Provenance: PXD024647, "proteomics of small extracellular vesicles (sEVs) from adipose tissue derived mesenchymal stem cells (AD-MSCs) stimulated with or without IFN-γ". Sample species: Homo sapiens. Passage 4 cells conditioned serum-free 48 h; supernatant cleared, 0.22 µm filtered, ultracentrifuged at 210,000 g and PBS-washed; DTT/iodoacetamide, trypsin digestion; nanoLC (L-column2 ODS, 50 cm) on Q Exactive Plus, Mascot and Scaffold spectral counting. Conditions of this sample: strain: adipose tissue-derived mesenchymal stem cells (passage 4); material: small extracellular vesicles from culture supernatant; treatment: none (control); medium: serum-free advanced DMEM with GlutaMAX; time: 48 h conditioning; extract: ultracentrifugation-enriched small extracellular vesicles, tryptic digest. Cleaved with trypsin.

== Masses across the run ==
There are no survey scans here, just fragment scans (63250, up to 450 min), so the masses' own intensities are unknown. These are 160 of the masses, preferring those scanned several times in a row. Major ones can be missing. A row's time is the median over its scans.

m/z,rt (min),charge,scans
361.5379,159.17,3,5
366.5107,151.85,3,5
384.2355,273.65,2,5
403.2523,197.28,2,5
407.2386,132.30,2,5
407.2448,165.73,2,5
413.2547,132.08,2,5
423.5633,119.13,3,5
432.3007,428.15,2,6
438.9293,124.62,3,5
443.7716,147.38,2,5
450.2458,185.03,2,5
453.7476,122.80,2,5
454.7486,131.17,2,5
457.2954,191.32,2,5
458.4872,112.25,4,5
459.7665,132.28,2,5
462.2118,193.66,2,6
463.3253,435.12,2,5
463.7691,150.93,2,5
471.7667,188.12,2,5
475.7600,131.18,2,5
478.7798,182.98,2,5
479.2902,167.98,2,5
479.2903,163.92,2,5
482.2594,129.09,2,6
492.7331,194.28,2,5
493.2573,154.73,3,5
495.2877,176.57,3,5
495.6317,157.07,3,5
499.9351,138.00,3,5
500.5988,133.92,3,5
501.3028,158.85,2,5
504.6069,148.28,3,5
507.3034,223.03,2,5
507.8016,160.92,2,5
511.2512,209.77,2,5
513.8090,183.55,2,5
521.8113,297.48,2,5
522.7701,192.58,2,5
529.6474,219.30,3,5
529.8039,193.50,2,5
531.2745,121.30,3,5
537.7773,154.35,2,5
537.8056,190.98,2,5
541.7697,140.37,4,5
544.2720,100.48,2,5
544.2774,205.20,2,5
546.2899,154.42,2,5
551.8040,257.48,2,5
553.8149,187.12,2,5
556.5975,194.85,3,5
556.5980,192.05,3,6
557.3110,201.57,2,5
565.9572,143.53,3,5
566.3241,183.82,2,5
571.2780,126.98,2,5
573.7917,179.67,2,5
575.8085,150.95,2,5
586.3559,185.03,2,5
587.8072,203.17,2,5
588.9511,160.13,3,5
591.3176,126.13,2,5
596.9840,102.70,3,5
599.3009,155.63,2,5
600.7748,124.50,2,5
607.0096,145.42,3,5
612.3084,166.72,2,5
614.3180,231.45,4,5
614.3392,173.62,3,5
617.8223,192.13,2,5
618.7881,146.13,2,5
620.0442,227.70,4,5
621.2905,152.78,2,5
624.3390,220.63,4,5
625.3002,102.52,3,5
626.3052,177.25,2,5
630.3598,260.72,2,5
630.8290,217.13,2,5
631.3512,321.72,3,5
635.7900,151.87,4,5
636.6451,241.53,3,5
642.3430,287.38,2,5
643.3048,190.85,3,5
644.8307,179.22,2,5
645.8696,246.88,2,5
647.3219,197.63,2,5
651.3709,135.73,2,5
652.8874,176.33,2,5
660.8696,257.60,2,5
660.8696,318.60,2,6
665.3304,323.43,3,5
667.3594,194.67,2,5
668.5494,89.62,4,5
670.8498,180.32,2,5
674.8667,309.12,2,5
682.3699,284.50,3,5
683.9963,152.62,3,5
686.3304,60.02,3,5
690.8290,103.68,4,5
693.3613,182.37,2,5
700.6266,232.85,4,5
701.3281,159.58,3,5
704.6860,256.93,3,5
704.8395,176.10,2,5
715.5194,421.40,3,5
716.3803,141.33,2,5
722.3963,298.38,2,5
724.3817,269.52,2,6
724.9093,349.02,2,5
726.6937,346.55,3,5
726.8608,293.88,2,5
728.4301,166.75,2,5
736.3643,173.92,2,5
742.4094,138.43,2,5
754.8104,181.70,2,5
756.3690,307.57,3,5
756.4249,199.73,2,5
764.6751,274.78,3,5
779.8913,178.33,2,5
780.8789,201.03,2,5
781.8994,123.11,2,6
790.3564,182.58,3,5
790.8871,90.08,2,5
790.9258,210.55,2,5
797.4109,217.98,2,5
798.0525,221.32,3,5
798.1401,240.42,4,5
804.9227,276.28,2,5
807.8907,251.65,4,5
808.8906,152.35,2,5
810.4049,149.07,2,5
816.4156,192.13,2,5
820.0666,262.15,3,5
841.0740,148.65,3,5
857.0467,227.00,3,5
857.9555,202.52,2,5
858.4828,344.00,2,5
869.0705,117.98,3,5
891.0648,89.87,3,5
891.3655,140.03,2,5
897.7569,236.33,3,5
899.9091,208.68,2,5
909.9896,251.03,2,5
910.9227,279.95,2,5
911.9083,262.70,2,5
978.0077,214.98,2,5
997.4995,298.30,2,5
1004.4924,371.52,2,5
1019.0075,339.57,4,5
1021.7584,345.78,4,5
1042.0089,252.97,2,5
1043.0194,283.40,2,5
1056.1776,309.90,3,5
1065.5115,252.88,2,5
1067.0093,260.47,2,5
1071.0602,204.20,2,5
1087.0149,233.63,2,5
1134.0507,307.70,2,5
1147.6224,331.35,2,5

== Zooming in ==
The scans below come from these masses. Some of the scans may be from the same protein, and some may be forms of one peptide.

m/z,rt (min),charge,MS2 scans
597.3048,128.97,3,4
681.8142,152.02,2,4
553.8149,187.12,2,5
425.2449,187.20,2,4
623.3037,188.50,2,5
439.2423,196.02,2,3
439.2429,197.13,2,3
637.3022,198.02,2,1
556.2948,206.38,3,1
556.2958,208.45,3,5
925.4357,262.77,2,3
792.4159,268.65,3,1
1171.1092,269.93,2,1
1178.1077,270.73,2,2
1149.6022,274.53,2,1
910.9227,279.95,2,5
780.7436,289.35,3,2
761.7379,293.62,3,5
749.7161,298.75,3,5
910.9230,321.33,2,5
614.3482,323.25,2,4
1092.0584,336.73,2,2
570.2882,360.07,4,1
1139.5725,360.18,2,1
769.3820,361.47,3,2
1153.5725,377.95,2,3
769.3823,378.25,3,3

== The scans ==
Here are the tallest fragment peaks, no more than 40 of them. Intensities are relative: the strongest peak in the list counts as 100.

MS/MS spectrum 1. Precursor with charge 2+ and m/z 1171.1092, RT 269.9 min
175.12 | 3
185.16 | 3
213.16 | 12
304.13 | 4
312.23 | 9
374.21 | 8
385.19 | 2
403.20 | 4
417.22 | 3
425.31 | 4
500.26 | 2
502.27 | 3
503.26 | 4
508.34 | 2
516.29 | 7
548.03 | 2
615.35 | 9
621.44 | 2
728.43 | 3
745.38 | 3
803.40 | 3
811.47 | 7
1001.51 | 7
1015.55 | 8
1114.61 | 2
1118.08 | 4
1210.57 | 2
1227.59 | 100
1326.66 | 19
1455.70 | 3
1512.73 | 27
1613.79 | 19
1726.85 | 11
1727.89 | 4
What each peak is: none
Rank 1: none found

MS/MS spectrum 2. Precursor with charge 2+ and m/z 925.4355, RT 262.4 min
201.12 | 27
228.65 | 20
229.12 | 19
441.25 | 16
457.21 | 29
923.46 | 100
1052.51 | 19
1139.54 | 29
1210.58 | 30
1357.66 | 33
What each peak is: y3 at 441.25, y7 at 923.46, y8 at 1052.51, y9 at 1139.54, y10 at 1210.58, y11 at 1357.66, b2 at 229.12, a2 at 201.12
Rank 1: EVYTFASEPND(cam)VFFK - moderate, 70%
Source protein: Collagen alpha-3(VI) chain (COL6A3, P12111), if the peptide is right

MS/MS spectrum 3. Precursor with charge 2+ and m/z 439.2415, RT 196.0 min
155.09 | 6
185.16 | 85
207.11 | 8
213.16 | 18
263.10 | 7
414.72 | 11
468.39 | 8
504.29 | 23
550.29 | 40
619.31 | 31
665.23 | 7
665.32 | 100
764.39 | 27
What each peak is: y4 at 550.29, y5 at 665.32, y6 at 764.39, b2 at 213.16, a2 at 185.16, int. DF at 263.10
Rank 1: LVDFLS(fo)R - strong, 85%
Source protein: Collagen alpha-3(VI) chain (COL6A3, P12111)

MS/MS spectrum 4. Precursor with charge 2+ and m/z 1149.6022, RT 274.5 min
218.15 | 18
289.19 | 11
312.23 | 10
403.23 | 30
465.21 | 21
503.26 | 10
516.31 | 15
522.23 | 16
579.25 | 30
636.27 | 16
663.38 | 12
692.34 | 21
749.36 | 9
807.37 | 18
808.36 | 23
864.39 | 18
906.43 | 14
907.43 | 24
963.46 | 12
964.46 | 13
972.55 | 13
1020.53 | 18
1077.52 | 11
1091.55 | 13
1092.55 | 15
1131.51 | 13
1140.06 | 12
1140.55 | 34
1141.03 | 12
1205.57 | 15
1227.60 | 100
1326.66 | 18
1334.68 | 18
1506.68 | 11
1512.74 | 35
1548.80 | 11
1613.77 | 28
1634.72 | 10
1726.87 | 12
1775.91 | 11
What each peak is: y4 at 503.26, y10 at 1227.60, y11 at 1326.66, y13 at 1512.74, y14 at 1613.77, y15 at 1726.87, b3 at 312.23, b9 at 972.55
Rank 1: IVVLM(ox)LTGEVPEQQLEEAQR - strong, 90%
Source protein: Collagen alpha-3(VI) chain (COL6A3, P12111)

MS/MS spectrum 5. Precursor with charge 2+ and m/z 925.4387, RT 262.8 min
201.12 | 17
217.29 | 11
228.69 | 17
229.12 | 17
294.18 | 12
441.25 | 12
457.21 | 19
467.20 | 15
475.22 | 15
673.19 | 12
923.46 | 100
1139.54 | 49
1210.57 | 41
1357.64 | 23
What each peak is: y2 at 294.18, y3 at 441.25, y7 at 923.46, y9 at 1139.54, y10 at 1210.57, y11 at 1357.64, b2 at 229.12, b4-H2O at 475.22, a2 at 201.12
Rank 1: EVYTFASEPND(cam)VFFK - moderate, 70%
Source protein: Collagen alpha-3(VI) chain (COL6A3, P12111), if the peptide is right

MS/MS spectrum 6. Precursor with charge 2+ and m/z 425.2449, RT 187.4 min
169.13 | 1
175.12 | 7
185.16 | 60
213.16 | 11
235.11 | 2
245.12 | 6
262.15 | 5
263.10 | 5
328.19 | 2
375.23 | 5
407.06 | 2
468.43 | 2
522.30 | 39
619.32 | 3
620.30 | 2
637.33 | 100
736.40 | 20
Relative to scan 3, the neutral mass is about 27.99 Da lighter. Shared peaks include scan 3's b2. Moved by the same mass: scan 3's y4 to 522.30, y5 to 637.33, y6 to 736.40.
What each peak is: y1 at 175.12, y2 at 262.15, y3 at 375.23, y4 at 522.30, y5 at 637.33, y6 at 736.40, b2 at 213.16, b3 at 328.19, y2-NH3 at 245.12, y5-H2O at 619.32, y5-NH3 at 620.30, a2 at 185.16, int. DF-CO at 235.11, int. DF at 263.10
Rank 1: LVDFLSR - very strong, 99%
Source protein: Collagen alpha-3(VI) chain (COL6A3, P12111)

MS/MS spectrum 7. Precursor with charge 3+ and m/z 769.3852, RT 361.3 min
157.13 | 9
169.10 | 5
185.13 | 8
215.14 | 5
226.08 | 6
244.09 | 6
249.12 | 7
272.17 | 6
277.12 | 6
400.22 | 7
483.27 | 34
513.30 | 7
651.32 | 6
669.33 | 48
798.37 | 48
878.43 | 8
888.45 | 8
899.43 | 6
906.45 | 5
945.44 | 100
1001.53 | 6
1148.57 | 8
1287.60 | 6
What each peak is: y2 at 272.17, y4 at 483.27, y6 at 669.33, y7 at 798.37, y8 at 945.44, y11 at 1287.60, b2 at 185.13, b5 at 400.22, b6 at 513.30, b9 at 906.45, b11 at 1148.57, y6-H2O at 651.32, b9-H2O at 888.45, b10-H2O at 1001.53, a2 at 157.13, int. AP at 169.10, int. TI at 215.14, int. EN-H2O at 226.08, int. EN at 244.09, int. FE-CO at 249.12, int. FE at 277.12
Rank 1: ALGSAIEYTIENVFES(fo)APNPR - strong, 90%
Source protein: Collagen alpha-3(VI) chain (COL6A3, P12111)

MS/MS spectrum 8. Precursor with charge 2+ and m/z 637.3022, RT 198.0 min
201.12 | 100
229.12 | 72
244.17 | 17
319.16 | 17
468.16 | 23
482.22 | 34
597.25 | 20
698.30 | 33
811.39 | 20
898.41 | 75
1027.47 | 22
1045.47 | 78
What each peak is: y3 at 319.16, y4 at 482.22, y5 at 597.25, y6 at 698.30, y8 at 898.41, y9 at 1045.47, b2 at 229.12, y9-H2O at 1027.47, a2 at 201.12
Rank 1: VEFSLTDYGS(fo)K - strong, 85%
Source protein: Collagen alpha-3(VI) chain (COL6A3, P12111)

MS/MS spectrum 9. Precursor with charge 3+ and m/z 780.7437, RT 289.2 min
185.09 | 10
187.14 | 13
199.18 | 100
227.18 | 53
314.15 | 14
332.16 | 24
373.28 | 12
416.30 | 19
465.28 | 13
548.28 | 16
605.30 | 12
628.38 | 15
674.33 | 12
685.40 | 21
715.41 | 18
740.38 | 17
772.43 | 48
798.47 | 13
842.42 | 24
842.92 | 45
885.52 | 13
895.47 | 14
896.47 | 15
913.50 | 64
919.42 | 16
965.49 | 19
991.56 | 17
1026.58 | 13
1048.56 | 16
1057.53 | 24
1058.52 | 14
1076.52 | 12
What each peak is: y3 at 416.30, y5 at 685.40, y6 at 772.43, y7 at 885.52, y8 at 1048.56, y14²⁺ at 842.42, y16²⁺ at 965.49, y18²⁺ at 1057.53, b2 at 227.18, a2 at 199.18, int. PS at 185.09, int. PSF-H2O at 314.15, int. PSF at 332.16, y14²⁺ 13C at 842.92
Rank 1: LLPSFVSSENAFYLSPD(cam)IRK - very weak, 35%
Source protein: Collagen alpha-3(VI) chain (COL6A3, P12111), if the peptide is right

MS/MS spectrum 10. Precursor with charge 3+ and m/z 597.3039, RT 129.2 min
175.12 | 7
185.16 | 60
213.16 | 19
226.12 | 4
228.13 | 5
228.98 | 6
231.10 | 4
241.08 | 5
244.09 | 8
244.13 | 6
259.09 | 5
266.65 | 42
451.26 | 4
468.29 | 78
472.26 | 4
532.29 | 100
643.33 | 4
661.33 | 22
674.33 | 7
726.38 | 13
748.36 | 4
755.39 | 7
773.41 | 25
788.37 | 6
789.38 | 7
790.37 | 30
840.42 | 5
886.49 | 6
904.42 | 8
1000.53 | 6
What each peak is: y1 at 175.12, y4 at 532.29, y4²⁺ at 266.65, y5 at 661.33, y6 at 790.37, y7 at 904.42, y13²⁺ at 789.38, b2 at 213.16, b7 at 773.41, b8 at 886.49, b9 at 1000.53, y4-CH4SO at 468.29, y5-H2O at 643.33, y7-CH4SO at 840.42, b7-H2O at 755.39, b13-NH3²⁺ at 726.38, a2 at 185.16, int. LN at 228.13, int. TE at 231.10, int. EE-H2O at 241.08, int. NE at 244.09, int. DK at 244.13, int. EE at 259.09
Rank 1: LVDKSTELNEEPLM(ox)R - very strong, 98%
Source protein: Collagen alpha-3(VI) chain (COL6A3, P12111)

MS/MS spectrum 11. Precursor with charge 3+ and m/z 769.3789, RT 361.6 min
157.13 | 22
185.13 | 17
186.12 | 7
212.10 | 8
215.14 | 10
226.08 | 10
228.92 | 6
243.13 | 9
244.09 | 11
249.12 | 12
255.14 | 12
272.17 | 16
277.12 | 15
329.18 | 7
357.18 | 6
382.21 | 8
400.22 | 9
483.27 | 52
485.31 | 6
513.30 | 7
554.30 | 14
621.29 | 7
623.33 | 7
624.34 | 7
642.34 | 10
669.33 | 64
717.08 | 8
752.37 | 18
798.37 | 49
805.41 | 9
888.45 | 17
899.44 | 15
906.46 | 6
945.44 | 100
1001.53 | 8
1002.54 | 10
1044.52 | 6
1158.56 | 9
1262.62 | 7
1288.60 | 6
Same precursor as scan 7 and at about the same time. Shared peaks include that scan's b5, b6, b9, y2, y4, y6, y7 and y8.
What each peak is: y2 at 272.17, y4 at 483.27, y5 at 554.30, y6 at 669.33, y7 at 798.37, y8 at 945.44, y9 at 1044.52, y10 at 1158.56, b2 at 185.13, b4 at 329.18, b5 at 400.22, b6 at 513.30, b7 at 642.34, b8 at 805.41, b9 at 906.46, b12 at 1262.62, y2-NH3 at 255.14, b5-H2O at 382.21, b7-H2O at 624.34, b9-H2O at 888.45, b10-H2O at 1001.53, a2 at 157.13, a6 at 485.31, int. PN at 212.10, int. TI at 215.14, int. EN-H2O at 226.08, int. IE at 243.13, int. EN at 244.09, int. FE-CO at 249.12, int. FE at 277.12, int. IEN at 357.18, b10-H2O 13C at 1002.54
Rank 1: ALGSAIEYTIENVFES(fo)APNPR - strong, 90%
Source protein: Collagen alpha-3(VI) chain (COL6A3, P12111)

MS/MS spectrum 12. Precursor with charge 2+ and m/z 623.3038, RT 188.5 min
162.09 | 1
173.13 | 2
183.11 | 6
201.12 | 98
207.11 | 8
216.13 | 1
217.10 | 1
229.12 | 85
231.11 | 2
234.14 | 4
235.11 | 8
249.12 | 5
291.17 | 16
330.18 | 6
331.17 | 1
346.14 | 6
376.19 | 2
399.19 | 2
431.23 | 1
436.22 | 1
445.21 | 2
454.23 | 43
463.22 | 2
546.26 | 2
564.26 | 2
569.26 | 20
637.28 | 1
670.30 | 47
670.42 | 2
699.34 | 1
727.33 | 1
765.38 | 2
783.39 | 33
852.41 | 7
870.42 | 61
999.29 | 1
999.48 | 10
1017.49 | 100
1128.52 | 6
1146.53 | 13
Compared with scan 8, this peptide measures about 28.00 Da lighter. Recurring here: that scan's b2. Moved by the same mass: scan 8's y3 to 291.17, y4 to 454.23, y5 to 569.26, y6 to 670.30, y8 to 870.42.
What each peak is: y2 at 234.14, y3 at 291.17, y4 at 454.23, y5 at 569.26, y6 at 670.30, y7 at 783.39, y8 at 870.42, y9 at 1017.49, y10 at 1146.53, b2 at 229.12, b3 at 376.19, b4 at 463.22, y2-H2O at 216.13, y4-H2O at 436.22, y7-H2O at 765.38, y8-H2O at 852.41, y9-H2O at 999.48, y10-H2O at 1128.52, b4-H2O at 445.21, a2 at 201.12, int. FS-CO at 207.11, int. FS-H2O at 217.10, int. FS at 235.11
Rank 1: VEFSLTDYGSK - very strong, 99%
Source protein: Collagen alpha-3(VI) chain (COL6A3, P12111)

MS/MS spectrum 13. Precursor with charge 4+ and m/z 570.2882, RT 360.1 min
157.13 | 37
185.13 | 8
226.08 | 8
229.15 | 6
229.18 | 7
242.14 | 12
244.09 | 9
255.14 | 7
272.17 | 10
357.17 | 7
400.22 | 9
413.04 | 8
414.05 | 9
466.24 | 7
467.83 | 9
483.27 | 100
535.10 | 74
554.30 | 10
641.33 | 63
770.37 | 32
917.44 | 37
Against scan 11, this peptide measures about 27.99 Da lighter. The peaks in common include scan 11's b2, b5, y2, y4 and y5. Shifted by that mass: scan 11's y6 to 641.33, y7 to 770.37, y8 to 917.44.
What each peak is: y2 at 272.17, y4 at 483.27, y4²⁺ at 242.14, y5 at 554.30, y6 at 641.33, y7 at 770.37, y8 at 917.44, b2 at 185.13, b5 at 400.22, y2-NH3 at 255.14, y4-NH3 at 466.24, a2 at 157.13, int. EN-H2O at 226.08, int. EN at 244.09, int. IEN at 357.17
Rank 1: ALGSAIEYTIENVFESAPNPR - strong, 90%
Source protein: Collagen alpha-3(VI) chain (COL6A3, P12111)

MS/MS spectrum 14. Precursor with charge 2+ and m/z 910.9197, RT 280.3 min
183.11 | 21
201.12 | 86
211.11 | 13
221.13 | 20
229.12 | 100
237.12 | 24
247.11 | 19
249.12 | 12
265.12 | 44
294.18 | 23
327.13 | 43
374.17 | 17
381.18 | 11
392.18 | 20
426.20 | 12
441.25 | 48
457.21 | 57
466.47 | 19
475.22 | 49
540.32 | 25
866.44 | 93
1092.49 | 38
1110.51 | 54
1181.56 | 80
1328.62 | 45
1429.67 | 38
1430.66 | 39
What each peak is: y2 at 294.18, y3 at 441.25, y4 at 540.32, y7 at 866.44, y9 at 1110.51, y10 at 1181.56, y11 at 1328.62, y12 at 1429.67, b2 at 229.12, b3 at 392.18, y9-H2O at 1092.49, b2-H2O at 211.11, b3-H2O at 374.17, b4-H2O at 475.22, a2 at 201.12, int. TF-CO at 221.13, int. YT-CO at 237.12, int. YT-H2O at 247.11, int. TF at 249.12, int. YT at 265.12, int. PND at 327.13, int. PNDV at 426.20, y12 13C at 1430.66
Rank 1: EVYTFAS(fo)EPNDVFFK - strong, 90%
Source protein: Collagen alpha-3(VI) chain (COL6A3, P12111)

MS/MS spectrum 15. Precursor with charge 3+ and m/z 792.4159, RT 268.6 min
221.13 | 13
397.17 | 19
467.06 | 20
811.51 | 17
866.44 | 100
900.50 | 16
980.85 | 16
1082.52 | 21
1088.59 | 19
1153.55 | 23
What each peak is: y3²⁺ at 221.13, y7 at 866.44, y9 at 1082.52, y10 at 1153.55, b7 at 811.51
Rank 1: KVNIKEVYTFASEPNDVFFK - strong, 90%
Source protein: Collagen alpha-3(VI) chain (COL6A3, P12111)

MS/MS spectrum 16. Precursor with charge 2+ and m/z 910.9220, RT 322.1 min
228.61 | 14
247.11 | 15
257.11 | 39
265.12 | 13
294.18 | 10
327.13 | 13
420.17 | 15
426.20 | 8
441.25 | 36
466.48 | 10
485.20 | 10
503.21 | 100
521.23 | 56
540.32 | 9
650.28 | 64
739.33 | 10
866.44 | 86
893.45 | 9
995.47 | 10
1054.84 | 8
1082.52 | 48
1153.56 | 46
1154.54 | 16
Same precursor as scan 14, but 42 min later. A modification may sit on another residue here, which would move the fragments between the two sites. The peaks in common include scan 14's y2, y3, y4 and y7.
What each peak is: y2 at 294.18, y3 at 441.25, y4 at 540.32, y7 at 866.44, y8 at 995.47, y9 at 1082.52, y10 at 1153.56, b2 at 257.11, b3 at 420.17, b4 at 521.23, b6 at 739.33, b4-H2O at 503.21, b5-H2O at 650.28, int. YT-H2O at 247.11, int. YT at 265.12, int. PND at 327.13, int. PNDV at 426.20
Rank 1: (fo)-EVYTFASEPNDVFFK - strong, 90%
Source protein: Collagen alpha-3(VI) chain (COL6A3, P12111)

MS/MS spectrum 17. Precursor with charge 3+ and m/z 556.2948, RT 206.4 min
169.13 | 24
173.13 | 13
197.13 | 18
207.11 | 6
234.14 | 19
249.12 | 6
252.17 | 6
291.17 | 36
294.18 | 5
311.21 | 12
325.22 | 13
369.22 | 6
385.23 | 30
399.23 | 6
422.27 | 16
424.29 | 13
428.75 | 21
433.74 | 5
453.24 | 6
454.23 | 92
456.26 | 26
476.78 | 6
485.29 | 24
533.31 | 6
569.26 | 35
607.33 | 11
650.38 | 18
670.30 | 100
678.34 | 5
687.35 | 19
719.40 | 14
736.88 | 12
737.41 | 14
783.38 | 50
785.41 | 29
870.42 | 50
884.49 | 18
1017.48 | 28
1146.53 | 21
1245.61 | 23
Relative to scan 12, this peptide measures about 421.27 Da heavier. Shared peaks include that scan's y3, y4, y5, y6, y7, y8, y9 and y10. Shifted by that mass: that scan's b2 to 650.38 (b6 here), b4 to 884.49 (b8 here).
What each peak is: y2 at 234.14, y3 at 291.17, y4 at 454.23, y5 at 569.26, y6 at 670.30, y7 at 783.38, y8 at 870.42, y9 at 1017.48, y10 at 1146.53, y11 at 1245.61, y12²⁺ at 687.35, y13²⁺ at 736.88, y14²⁺ at 785.41, b3 at 294.18, b4 at 422.27, b6 at 650.38, b7²⁺ at 399.23, b8 at 884.49, b11²⁺ at 607.33, y12-H2O²⁺ at 678.34, b5-H2O²⁺ at 252.17, b8-H2O²⁺ at 433.74, int. PV-CO at 169.13, int. PV at 197.13, int. PVK at 325.22, int. PVKV at 424.29
Rank 1: PPVKVEFSLTDYGSK - very strong, 99%
Source protein: Collagen alpha-3(VI) chain (COL6A3, P12111)

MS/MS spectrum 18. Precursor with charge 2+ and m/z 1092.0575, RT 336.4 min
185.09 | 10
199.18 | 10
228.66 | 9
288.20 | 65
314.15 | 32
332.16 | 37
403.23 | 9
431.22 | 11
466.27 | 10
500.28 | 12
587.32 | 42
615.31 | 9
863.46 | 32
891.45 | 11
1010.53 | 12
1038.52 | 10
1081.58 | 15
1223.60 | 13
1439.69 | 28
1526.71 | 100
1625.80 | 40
What each peak is: y2 at 288.20, y3 at 403.23, y4 at 500.28, y5 at 587.32, y7 at 863.46, y8 at 1010.53, y9 at 1081.58, y12 at 1439.69, y13 at 1526.71, y14 at 1625.80, a2 at 199.18, int. PS at 185.09, int. PSF-H2O at 314.15, int. PSF at 332.16
Rank 1: LLPSFVSS(fo)ENAFYLSPDIR - weak, 50%
Source protein: Collagen alpha-3(VI) chain (COL6A3, P12111), if the peptide is right

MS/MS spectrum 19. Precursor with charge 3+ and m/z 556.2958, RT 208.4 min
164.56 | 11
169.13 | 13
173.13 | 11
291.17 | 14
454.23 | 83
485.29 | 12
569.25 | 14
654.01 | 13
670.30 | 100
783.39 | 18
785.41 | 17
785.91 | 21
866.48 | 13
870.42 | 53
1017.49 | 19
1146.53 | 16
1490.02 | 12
The same precursor as scan 17, but 2 min later. Recurring here: that scan's y4, y5, y6, y7, y8, y9, y10 and y14²⁺.
What each peak is: y3 at 291.17, y4 at 454.23, y5 at 569.25, y6 at 670.30, y7 at 783.39, y8 at 870.42, y9 at 1017.49, y10 at 1146.53, y14²⁺ at 785.41, b8-H2O at 866.48, y14²⁺ 13C at 785.91
Rank 1: PPVKVEFSLTDYGSK - very strong, 99%
Source protein: Collagen alpha-3(VI) chain (COL6A3, P12111)

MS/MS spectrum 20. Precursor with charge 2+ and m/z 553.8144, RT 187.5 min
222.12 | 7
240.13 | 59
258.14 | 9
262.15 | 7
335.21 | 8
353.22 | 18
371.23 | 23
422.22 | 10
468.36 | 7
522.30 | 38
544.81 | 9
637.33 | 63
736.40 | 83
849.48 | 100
Compared with scan 6, the neutral mass is about 257.14 Da heavier. The peaks in common include scan 6's y2, y4, y5 and y6.
What each peak is: y2 at 262.15, y4 at 522.30, y5 at 637.33, y6 at 736.40, y7 at 849.48, b2 at 258.14, b3 at 371.23, b2-H2O at 240.13, b3-H2O at 353.22, parent-H2O²⁺ at 544.81
Rank 1: EKLVDFLSR - very strong, 99%
Source protein: Collagen alpha-3(VI) chain (COL6A3, P12111)

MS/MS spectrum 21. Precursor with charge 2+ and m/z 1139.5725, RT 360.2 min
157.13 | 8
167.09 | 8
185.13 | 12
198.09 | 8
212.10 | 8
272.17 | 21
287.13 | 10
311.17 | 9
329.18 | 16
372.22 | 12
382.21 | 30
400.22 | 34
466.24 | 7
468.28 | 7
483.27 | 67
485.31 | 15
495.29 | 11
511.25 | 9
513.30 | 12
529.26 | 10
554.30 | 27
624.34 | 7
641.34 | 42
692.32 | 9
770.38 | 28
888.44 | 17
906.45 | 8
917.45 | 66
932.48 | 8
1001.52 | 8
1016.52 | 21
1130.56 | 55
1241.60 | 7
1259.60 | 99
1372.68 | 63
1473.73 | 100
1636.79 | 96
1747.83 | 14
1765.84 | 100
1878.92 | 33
Same neutral mass as scan 13, in a different charge state and at about the same time. Recurring here: scan 13's b2, b5, y2, y4, y5, y6, y7 and y8.
What each peak is: y2 at 272.17, y4 at 483.27, y5 at 554.30, y6 at 641.34, y7 at 770.38, y8 at 917.45, y9 at 1016.52, y10 at 1130.56, y11 at 1259.60, y12 at 1372.68, y13 at 1473.73, y14 at 1636.79, y15 at 1765.84, y16 at 1878.92, b2 at 185.13, b4 at 329.18, b5 at 400.22, b6 at 513.30, b9 at 906.45, y4-NH3 at 466.24, y11-H2O at 1241.60, y15-H2O at 1747.83, b4-H2O at 311.17, b5-H2O at 382.21, b6-H2O at 495.29, b7-H2O at 624.34, b9-H2O at 888.44, b10-H2O at 1001.52, a2 at 157.13, a5 at 372.22, a6 at 485.31, int. PN at 212.10
Rank 1: ALGSAIEYTIENVFESAPNPR - very strong, 99%
Source protein: Collagen alpha-3(VI) chain (COL6A3, P12111)

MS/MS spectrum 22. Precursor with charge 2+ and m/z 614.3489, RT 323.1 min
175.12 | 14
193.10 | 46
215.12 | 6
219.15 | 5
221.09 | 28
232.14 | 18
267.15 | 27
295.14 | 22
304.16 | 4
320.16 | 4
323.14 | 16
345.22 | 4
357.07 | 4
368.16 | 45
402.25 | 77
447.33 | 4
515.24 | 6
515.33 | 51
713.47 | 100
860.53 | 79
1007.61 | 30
What each peak is: y1 at 175.12, y2 at 232.14, y3 at 345.22, y4 at 402.25, y5 at 515.33, y7 at 713.47, y8 at 860.53, y9 at 1007.61, b2 at 221.09, b3 at 368.16, y2-NH3 at 215.12, a2 at 193.10, int. FF-CO at 267.15, int. FF at 295.14
Rank 1: GYFFVVLGIGR - very strong, 99%
Source protein: Collagen alpha-3(VI) chain (COL6A3, P12111)

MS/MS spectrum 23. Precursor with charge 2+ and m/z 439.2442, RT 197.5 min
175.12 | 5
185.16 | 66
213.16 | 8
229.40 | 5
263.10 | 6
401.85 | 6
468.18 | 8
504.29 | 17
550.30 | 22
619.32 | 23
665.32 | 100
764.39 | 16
Same precursor as scan 3. Recurring here: scan 3's b2, y4, y5 and y6.
What each peak is: y1 at 175.12, y4 at 550.30, y5 at 665.32, y6 at 764.39, b2 at 213.16, a2 at 185.16, int. DF at 263.10
Rank 1: LVDFLS(fo)R - strong, 85%
Source protein: Collagen alpha-3(VI) chain (COL6A3, P12111)

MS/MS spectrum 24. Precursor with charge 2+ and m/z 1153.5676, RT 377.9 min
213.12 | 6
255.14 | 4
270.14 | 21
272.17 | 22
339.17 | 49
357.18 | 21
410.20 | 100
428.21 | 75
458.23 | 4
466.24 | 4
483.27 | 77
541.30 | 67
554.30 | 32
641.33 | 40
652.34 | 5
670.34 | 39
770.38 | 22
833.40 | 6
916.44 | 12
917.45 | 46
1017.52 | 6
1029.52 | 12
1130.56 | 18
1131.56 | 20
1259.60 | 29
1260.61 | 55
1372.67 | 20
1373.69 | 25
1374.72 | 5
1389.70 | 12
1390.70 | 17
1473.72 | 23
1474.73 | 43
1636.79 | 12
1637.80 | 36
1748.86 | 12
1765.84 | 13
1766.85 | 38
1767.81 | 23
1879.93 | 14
Same neutral mass as scan 11, in a different charge state, but 16 min later. A modification may sit on another residue here, which would move the fragments between the two sites. Recurring here: that scan's y2, y4 and y5.
What each peak is: y2 at 272.17, y4 at 483.27, y5 at 554.30, y6 at 641.33, y7 at 770.38, y8 at 917.45, y10 at 1130.56, y11 at 1259.60, y12 at 1372.67, y13 at 1473.72, y14 at 1636.79, y15 at 1765.84, b2 at 213.12, b3 at 270.14, b4 at 357.18, b5 at 428.21, b6 at 541.30, b7 at 670.34, b8 at 833.40, b13 at 1389.70, y2-NH3 at 255.14, y4-NH3 at 466.24, b4-H2O at 339.17, b5-H2O at 410.20, b7-H2O at 652.34, b9-H2O at 916.44, b10-H2O at 1029.52, int. TIEN at 458.23, y10 13C at 1131.56, y12 13C at 1373.69, b13 13C at 1390.70
Rank 1: (fo)-ALGSAIEYTIENVFESAPNPR - strong, 90%
Source protein: Collagen alpha-3(VI) chain (COL6A3, P12111)

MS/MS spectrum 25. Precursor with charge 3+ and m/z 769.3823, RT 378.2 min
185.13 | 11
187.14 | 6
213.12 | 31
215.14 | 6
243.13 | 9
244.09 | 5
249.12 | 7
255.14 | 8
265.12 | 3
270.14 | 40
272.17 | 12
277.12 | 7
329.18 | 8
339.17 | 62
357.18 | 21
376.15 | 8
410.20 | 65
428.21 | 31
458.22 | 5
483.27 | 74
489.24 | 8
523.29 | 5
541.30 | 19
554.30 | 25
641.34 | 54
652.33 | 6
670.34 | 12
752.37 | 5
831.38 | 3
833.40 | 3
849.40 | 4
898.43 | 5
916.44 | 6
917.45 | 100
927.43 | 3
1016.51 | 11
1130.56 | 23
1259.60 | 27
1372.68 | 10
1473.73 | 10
The same neutral mass as scan 24, at another charge and at about the same time. Shared peaks include that scan's y4, y5, y6, y8, y10, y11, y12 and y13.
What each peak is: y2 at 272.17, y4 at 483.27, y5 at 554.30, y6 at 641.34, y8 at 917.45, y9 at 1016.51, y10 at 1130.56, y11 at 1259.60, y12 at 1372.68, y13 at 1473.73, b2 at 213.12, b3 at 270.14, b4 at 357.18, b5 at 428.21, b6 at 541.30, b7 at 670.34, b8 at 833.40, y2-NH3 at 255.14, y7-H2O at 752.37, b4-H2O at 339.17, b5-H2O at 410.20, b6-H2O at 523.29, b7-H2O at 652.33, b9-H2O at 916.44, a2 at 185.13, a4 at 329.18, int. TI-CO at 187.14, int. TI at 215.14, int. IE at 243.13, int. EN at 244.09, int. FE-CO at 249.12, int. YT at 265.12, int. FE at 277.12, int. TIEN at 458.22
Rank 1: (fo)-ALGSAIEYTIENVFESAPNPR - strong, 90%
Source protein: Collagen alpha-3(VI) chain (COL6A3, P12111)

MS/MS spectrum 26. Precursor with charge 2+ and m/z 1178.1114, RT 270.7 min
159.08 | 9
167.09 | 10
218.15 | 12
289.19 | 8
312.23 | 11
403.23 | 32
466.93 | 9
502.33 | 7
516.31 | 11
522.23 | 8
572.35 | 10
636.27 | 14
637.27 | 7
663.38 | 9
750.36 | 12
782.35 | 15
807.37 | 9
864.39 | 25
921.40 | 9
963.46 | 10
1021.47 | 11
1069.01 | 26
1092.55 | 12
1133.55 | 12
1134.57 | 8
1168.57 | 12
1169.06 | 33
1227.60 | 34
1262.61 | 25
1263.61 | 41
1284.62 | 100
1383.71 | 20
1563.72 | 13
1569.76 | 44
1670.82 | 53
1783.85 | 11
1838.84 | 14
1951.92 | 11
What each peak is: y10 at 1284.62, y11 at 1383.71, y13 at 1569.76, y14 at 1670.82, y15 at 1783.85, b3 at 312.23, b5 at 572.35
Rank 1: IVVLM(ox)LTGEVPEQQLEE(cam)AQR - very weak, 15% or IVVLM(ox)LTGEVPEQQLE(cam)EAQR - very weak, 10% or IVVLM(ox)LTGEVPE(cam)QQLEEAQR - very weak, 10%
These differ only in where the modification sits.
Source protein: Collagen alpha-3(VI) chain (COL6A3, P12111), if the peptide is right

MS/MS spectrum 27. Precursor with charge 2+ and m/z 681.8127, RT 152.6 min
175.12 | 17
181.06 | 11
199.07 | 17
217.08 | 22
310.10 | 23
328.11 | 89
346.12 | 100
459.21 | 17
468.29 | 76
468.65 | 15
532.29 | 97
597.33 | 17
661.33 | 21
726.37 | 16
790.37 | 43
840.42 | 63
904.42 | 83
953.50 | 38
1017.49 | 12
Compared with scan 10, the neutral mass is about 427.28 Da lighter. The peaks in common include scan 10's y1, y4, y5, y6 and y7. Shifted by that mass: scan 10's b7 to 346.12 (b3 here), b8 to 459.21 (b4 here).
What each peak is: y1 at 175.12, y4 at 532.29, y5 at 661.33, y6 at 790.37, y7 at 904.42, y8 at 1017.49, b2 at 217.08, b3 at 346.12, b4 at 459.21, y4-CH4SO at 468.29, y5-CH4SO at 597.33, y6-CH4SO at 726.37, y7-CH4SO at 840.42, y8-CH4SO at 953.50, b2-H2O at 199.07, b3-H2O at 328.11
Rank 1: (fo)-STELNEEPLM(ox)R - moderate, 70% or (fo)-STELNEEP(ox)LMR - very weak, 15%
These differ only in where the modification sits.
Source protein: Collagen alpha-3(VI) chain (COL6A3, P12111)

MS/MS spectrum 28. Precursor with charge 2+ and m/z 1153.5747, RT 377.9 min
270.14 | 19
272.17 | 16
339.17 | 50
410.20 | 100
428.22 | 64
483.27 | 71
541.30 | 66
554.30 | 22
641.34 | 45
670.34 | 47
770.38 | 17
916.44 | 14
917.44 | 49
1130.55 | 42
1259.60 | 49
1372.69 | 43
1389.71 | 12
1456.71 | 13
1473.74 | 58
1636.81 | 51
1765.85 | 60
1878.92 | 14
Same neutral mass as scan 25, at another charge and at about the same time. Recurring here: scan 25's y4, y5, y6, y8, y10, y11, y12 and y13.
What each peak is: y2 at 272.17, y4 at 483.27, y5 at 554.30, y6 at 641.34, y7 at 770.38, y8 at 917.44, y10 at 1130.55, y11 at 1259.60, y12 at 1372.69, y13 at 1473.74, y14 at 1636.81, y15 at 1765.85, y16 at 1878.92, b3 at 270.14, b5 at 428.22, b6 at 541.30, b7 at 670.34, b13 at 1389.71, y13-NH3 at 1456.71, b4-H2O at 339.17, b5-H2O at 410.20, b9-H2O at 916.44
Rank 1: (fo)-ALGSAIEYTIENVFESAPNPR - strong, 85%
Source protein: Collagen alpha-3(VI) chain (COL6A3, P12111)

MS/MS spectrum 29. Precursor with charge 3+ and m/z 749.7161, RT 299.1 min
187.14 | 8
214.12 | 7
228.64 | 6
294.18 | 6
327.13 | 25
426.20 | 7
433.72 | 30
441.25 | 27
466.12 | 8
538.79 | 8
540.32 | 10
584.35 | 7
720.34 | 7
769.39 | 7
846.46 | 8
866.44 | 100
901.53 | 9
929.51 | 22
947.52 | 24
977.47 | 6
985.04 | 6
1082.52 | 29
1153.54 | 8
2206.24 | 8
Relative to scan 15, this peptide measures about 128.10 Da lighter. The peaks in common include that scan's y7, y9 and y10.
What each peak is: y2 at 294.18, y3 at 441.25, y4 at 540.32, y6 at 769.39, y7 at 866.44, y7²⁺ at 433.72, y9 at 1082.52, y10 at 1153.54, b2 at 214.12, b5 at 584.35, b7 at 846.46, b8 at 947.52, b17²⁺ at 977.47, b8-H2O at 929.51, b9-H2O²⁺ at 538.79, int. PND at 327.13, int. PNDV at 426.20, int. PNDVFF at 720.34
Rank 1: VNIKEVYTFASEPNDVFFK - very strong, 99%
Source protein: Collagen alpha-3(VI) chain (COL6A3, P12111)

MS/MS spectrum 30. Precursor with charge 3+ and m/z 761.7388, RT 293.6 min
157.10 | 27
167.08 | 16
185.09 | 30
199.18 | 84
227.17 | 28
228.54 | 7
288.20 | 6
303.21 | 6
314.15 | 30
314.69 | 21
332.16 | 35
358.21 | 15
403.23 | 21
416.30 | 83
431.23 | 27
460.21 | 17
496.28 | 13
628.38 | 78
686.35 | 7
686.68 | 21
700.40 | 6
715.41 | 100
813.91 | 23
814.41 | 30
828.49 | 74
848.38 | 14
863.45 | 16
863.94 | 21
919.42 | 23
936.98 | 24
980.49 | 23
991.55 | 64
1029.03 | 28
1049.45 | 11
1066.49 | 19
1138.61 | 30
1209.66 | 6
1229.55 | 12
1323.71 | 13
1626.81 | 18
What each peak is: y2 at 303.21, y3 at 416.30, y5 at 628.38, y5²⁺ at 314.69, y6 at 715.41, y6²⁺ at 358.21, y7 at 828.49, y8 at 991.55, y8²⁺ at 496.28, y9 at 1138.61, y10 at 1209.66, y11 at 1323.71, y14 at 1626.81, y14²⁺ at 813.91, y15²⁺ at 863.45, y16²⁺ at 936.98, y17²⁺ at 980.49, y18²⁺ at 1029.03, y18³⁺ at 686.35, b2 at 227.17, a2 at 199.18, int. PS-CO at 157.10, int. PS-H2O at 167.08, int. PS at 185.09, int. PSF-H2O at 314.15, int. PSF at 332.16, int. PSFV at 431.23, y14²⁺ 13C at 814.41, y15²⁺ 13C at 863.94
Rank 1: LLPSFVSSENAFYLSPDIRK - very strong, 99%
Source protein: Collagen alpha-3(VI) chain (COL6A3, P12111)

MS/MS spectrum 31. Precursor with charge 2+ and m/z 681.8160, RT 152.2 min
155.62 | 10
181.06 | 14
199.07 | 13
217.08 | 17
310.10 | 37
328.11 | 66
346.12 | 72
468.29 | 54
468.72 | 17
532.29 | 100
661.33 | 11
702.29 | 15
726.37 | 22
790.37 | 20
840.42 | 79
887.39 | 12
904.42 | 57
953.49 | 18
Against scan 10, this peptide measures about 427.27 Da lighter. Shared peaks include scan 10's y4, y5, y6 and y7.
What each peak is: y4 at 532.29, y5 at 661.33, y6 at 790.37, y7 at 904.42, b2 at 217.08, b3 at 346.12, b6 at 702.29, y4-CH4SO at 468.29, y6-CH4SO at 726.37, y7-CH4SO at 840.42, y7-NH3 at 887.39, b2-H2O at 199.07, b3-H2O at 328.11
Rank 1: (fo)-STELNEEPLM(ox)R - moderate, 70% or (fo)-STELNEEP(ox)LMR - very weak, 10%
These differ only in where the modification sits.
Source protein: Collagen alpha-3(VI) chain (COL6A3, P12111)

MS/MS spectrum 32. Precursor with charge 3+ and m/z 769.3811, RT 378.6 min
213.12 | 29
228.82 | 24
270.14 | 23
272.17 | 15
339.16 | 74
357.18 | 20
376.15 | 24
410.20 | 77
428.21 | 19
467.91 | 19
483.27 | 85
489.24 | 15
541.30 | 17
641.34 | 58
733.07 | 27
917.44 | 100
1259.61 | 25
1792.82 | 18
The same neutral mass as scan 24, at another charge. Shared peaks include scan 24's b4, b5, b6, y2, y4, y6, y8 and y11.
What each peak is: y2 at 272.17, y4 at 483.27, y6 at 641.34, y8 at 917.44, y11 at 1259.61, b2 at 213.12, b3 at 270.14, b4 at 357.18, b5 at 428.21, b6 at 541.30, b4-H2O at 339.16, b5-H2O at 410.20
Rank 1: (fo)-ALGSAIEYTIENVFESAPNPR - strong, 90%
Source protein: Collagen alpha-3(VI) chain (COL6A3, P12111)

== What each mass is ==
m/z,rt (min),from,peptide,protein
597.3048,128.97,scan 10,LVDKSTELNEEPLM(ox)R,COL6A3
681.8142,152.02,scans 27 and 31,(fo)-STELNEEPLM(ox)R (site uncertain),COL6A3
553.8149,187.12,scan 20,EKLVDFLSR,COL6A3
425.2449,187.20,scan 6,LVDFLSR,COL6A3
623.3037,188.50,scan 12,VEFSLTDYGSK,COL6A3
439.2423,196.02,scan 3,LVDFLS(fo)R,COL6A3
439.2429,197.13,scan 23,LVDFLS(fo)R,COL6A3
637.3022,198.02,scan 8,VEFSLTDYGS(fo)K,COL6A3
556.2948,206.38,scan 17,PPVKVEFSLTDYGSK,COL6A3
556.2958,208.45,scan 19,PPVKVEFSLTDYGSK,COL6A3
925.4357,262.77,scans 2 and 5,EVYTFASEPND(cam)VFFK (uncertain),"COL6A3, if the peptide is right"
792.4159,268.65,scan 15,KVNIKEVYTFASEPNDVFFK,COL6A3
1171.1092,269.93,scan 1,unlabelled,-
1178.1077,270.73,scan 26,IVVLM(ox)LTGEVPEQQLEE(cam)AQR (only a guess),"COL6A3, if the peptide is right"
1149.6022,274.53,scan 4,IVVLM(ox)LTGEVPEQQLEEAQR,COL6A3
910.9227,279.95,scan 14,EVYTFAS(fo)EPNDVFFK,COL6A3
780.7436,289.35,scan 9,LLPSFVSSENAFYLSPD(cam)IRK (only a guess),"COL6A3, if the peptide is right"
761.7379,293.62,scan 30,LLPSFVSSENAFYLSPDIRK,COL6A3
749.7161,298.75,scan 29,VNIKEVYTFASEPNDVFFK,COL6A3
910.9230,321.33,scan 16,(fo)-EVYTFASEPNDVFFK,COL6A3
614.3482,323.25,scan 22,GYFFVVLGIGR,COL6A3
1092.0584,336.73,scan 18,LLPSFVSS(fo)ENAFYLSPDIR (only a guess),"COL6A3, if the peptide is right"
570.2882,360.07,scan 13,ALGSAIEYTIENVFESAPNPR,COL6A3
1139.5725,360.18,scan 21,ALGSAIEYTIENVFESAPNPR,COL6A3
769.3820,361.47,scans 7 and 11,ALGSAIEYTIENVFES(fo)APNPR,COL6A3
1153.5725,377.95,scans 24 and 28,(fo)-ALGSAIEYTIENVFESAPNPR,COL6A3
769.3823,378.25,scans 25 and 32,(fo)-ALGSAIEYTIENVFESAPNPR,COL6A3

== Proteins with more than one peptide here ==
- Scans 3, 4, 6, 7, 8, 10, 11, 12, 13, 14, 15, 16, 17, 19, 20, 21, 22, 23, 24, 25, 27, 28, 29, 30, 31 and 32: 13 peptides of Collagen alpha-3(VI) chain (COL6A3, P12111). These scans cover residues 2681-2704, 2714-2734, 2738-2757, 2766-2811 and 2815-2834 of its 3177 residues. Scans 2, 5, 9, 18 and 26 may belong here too.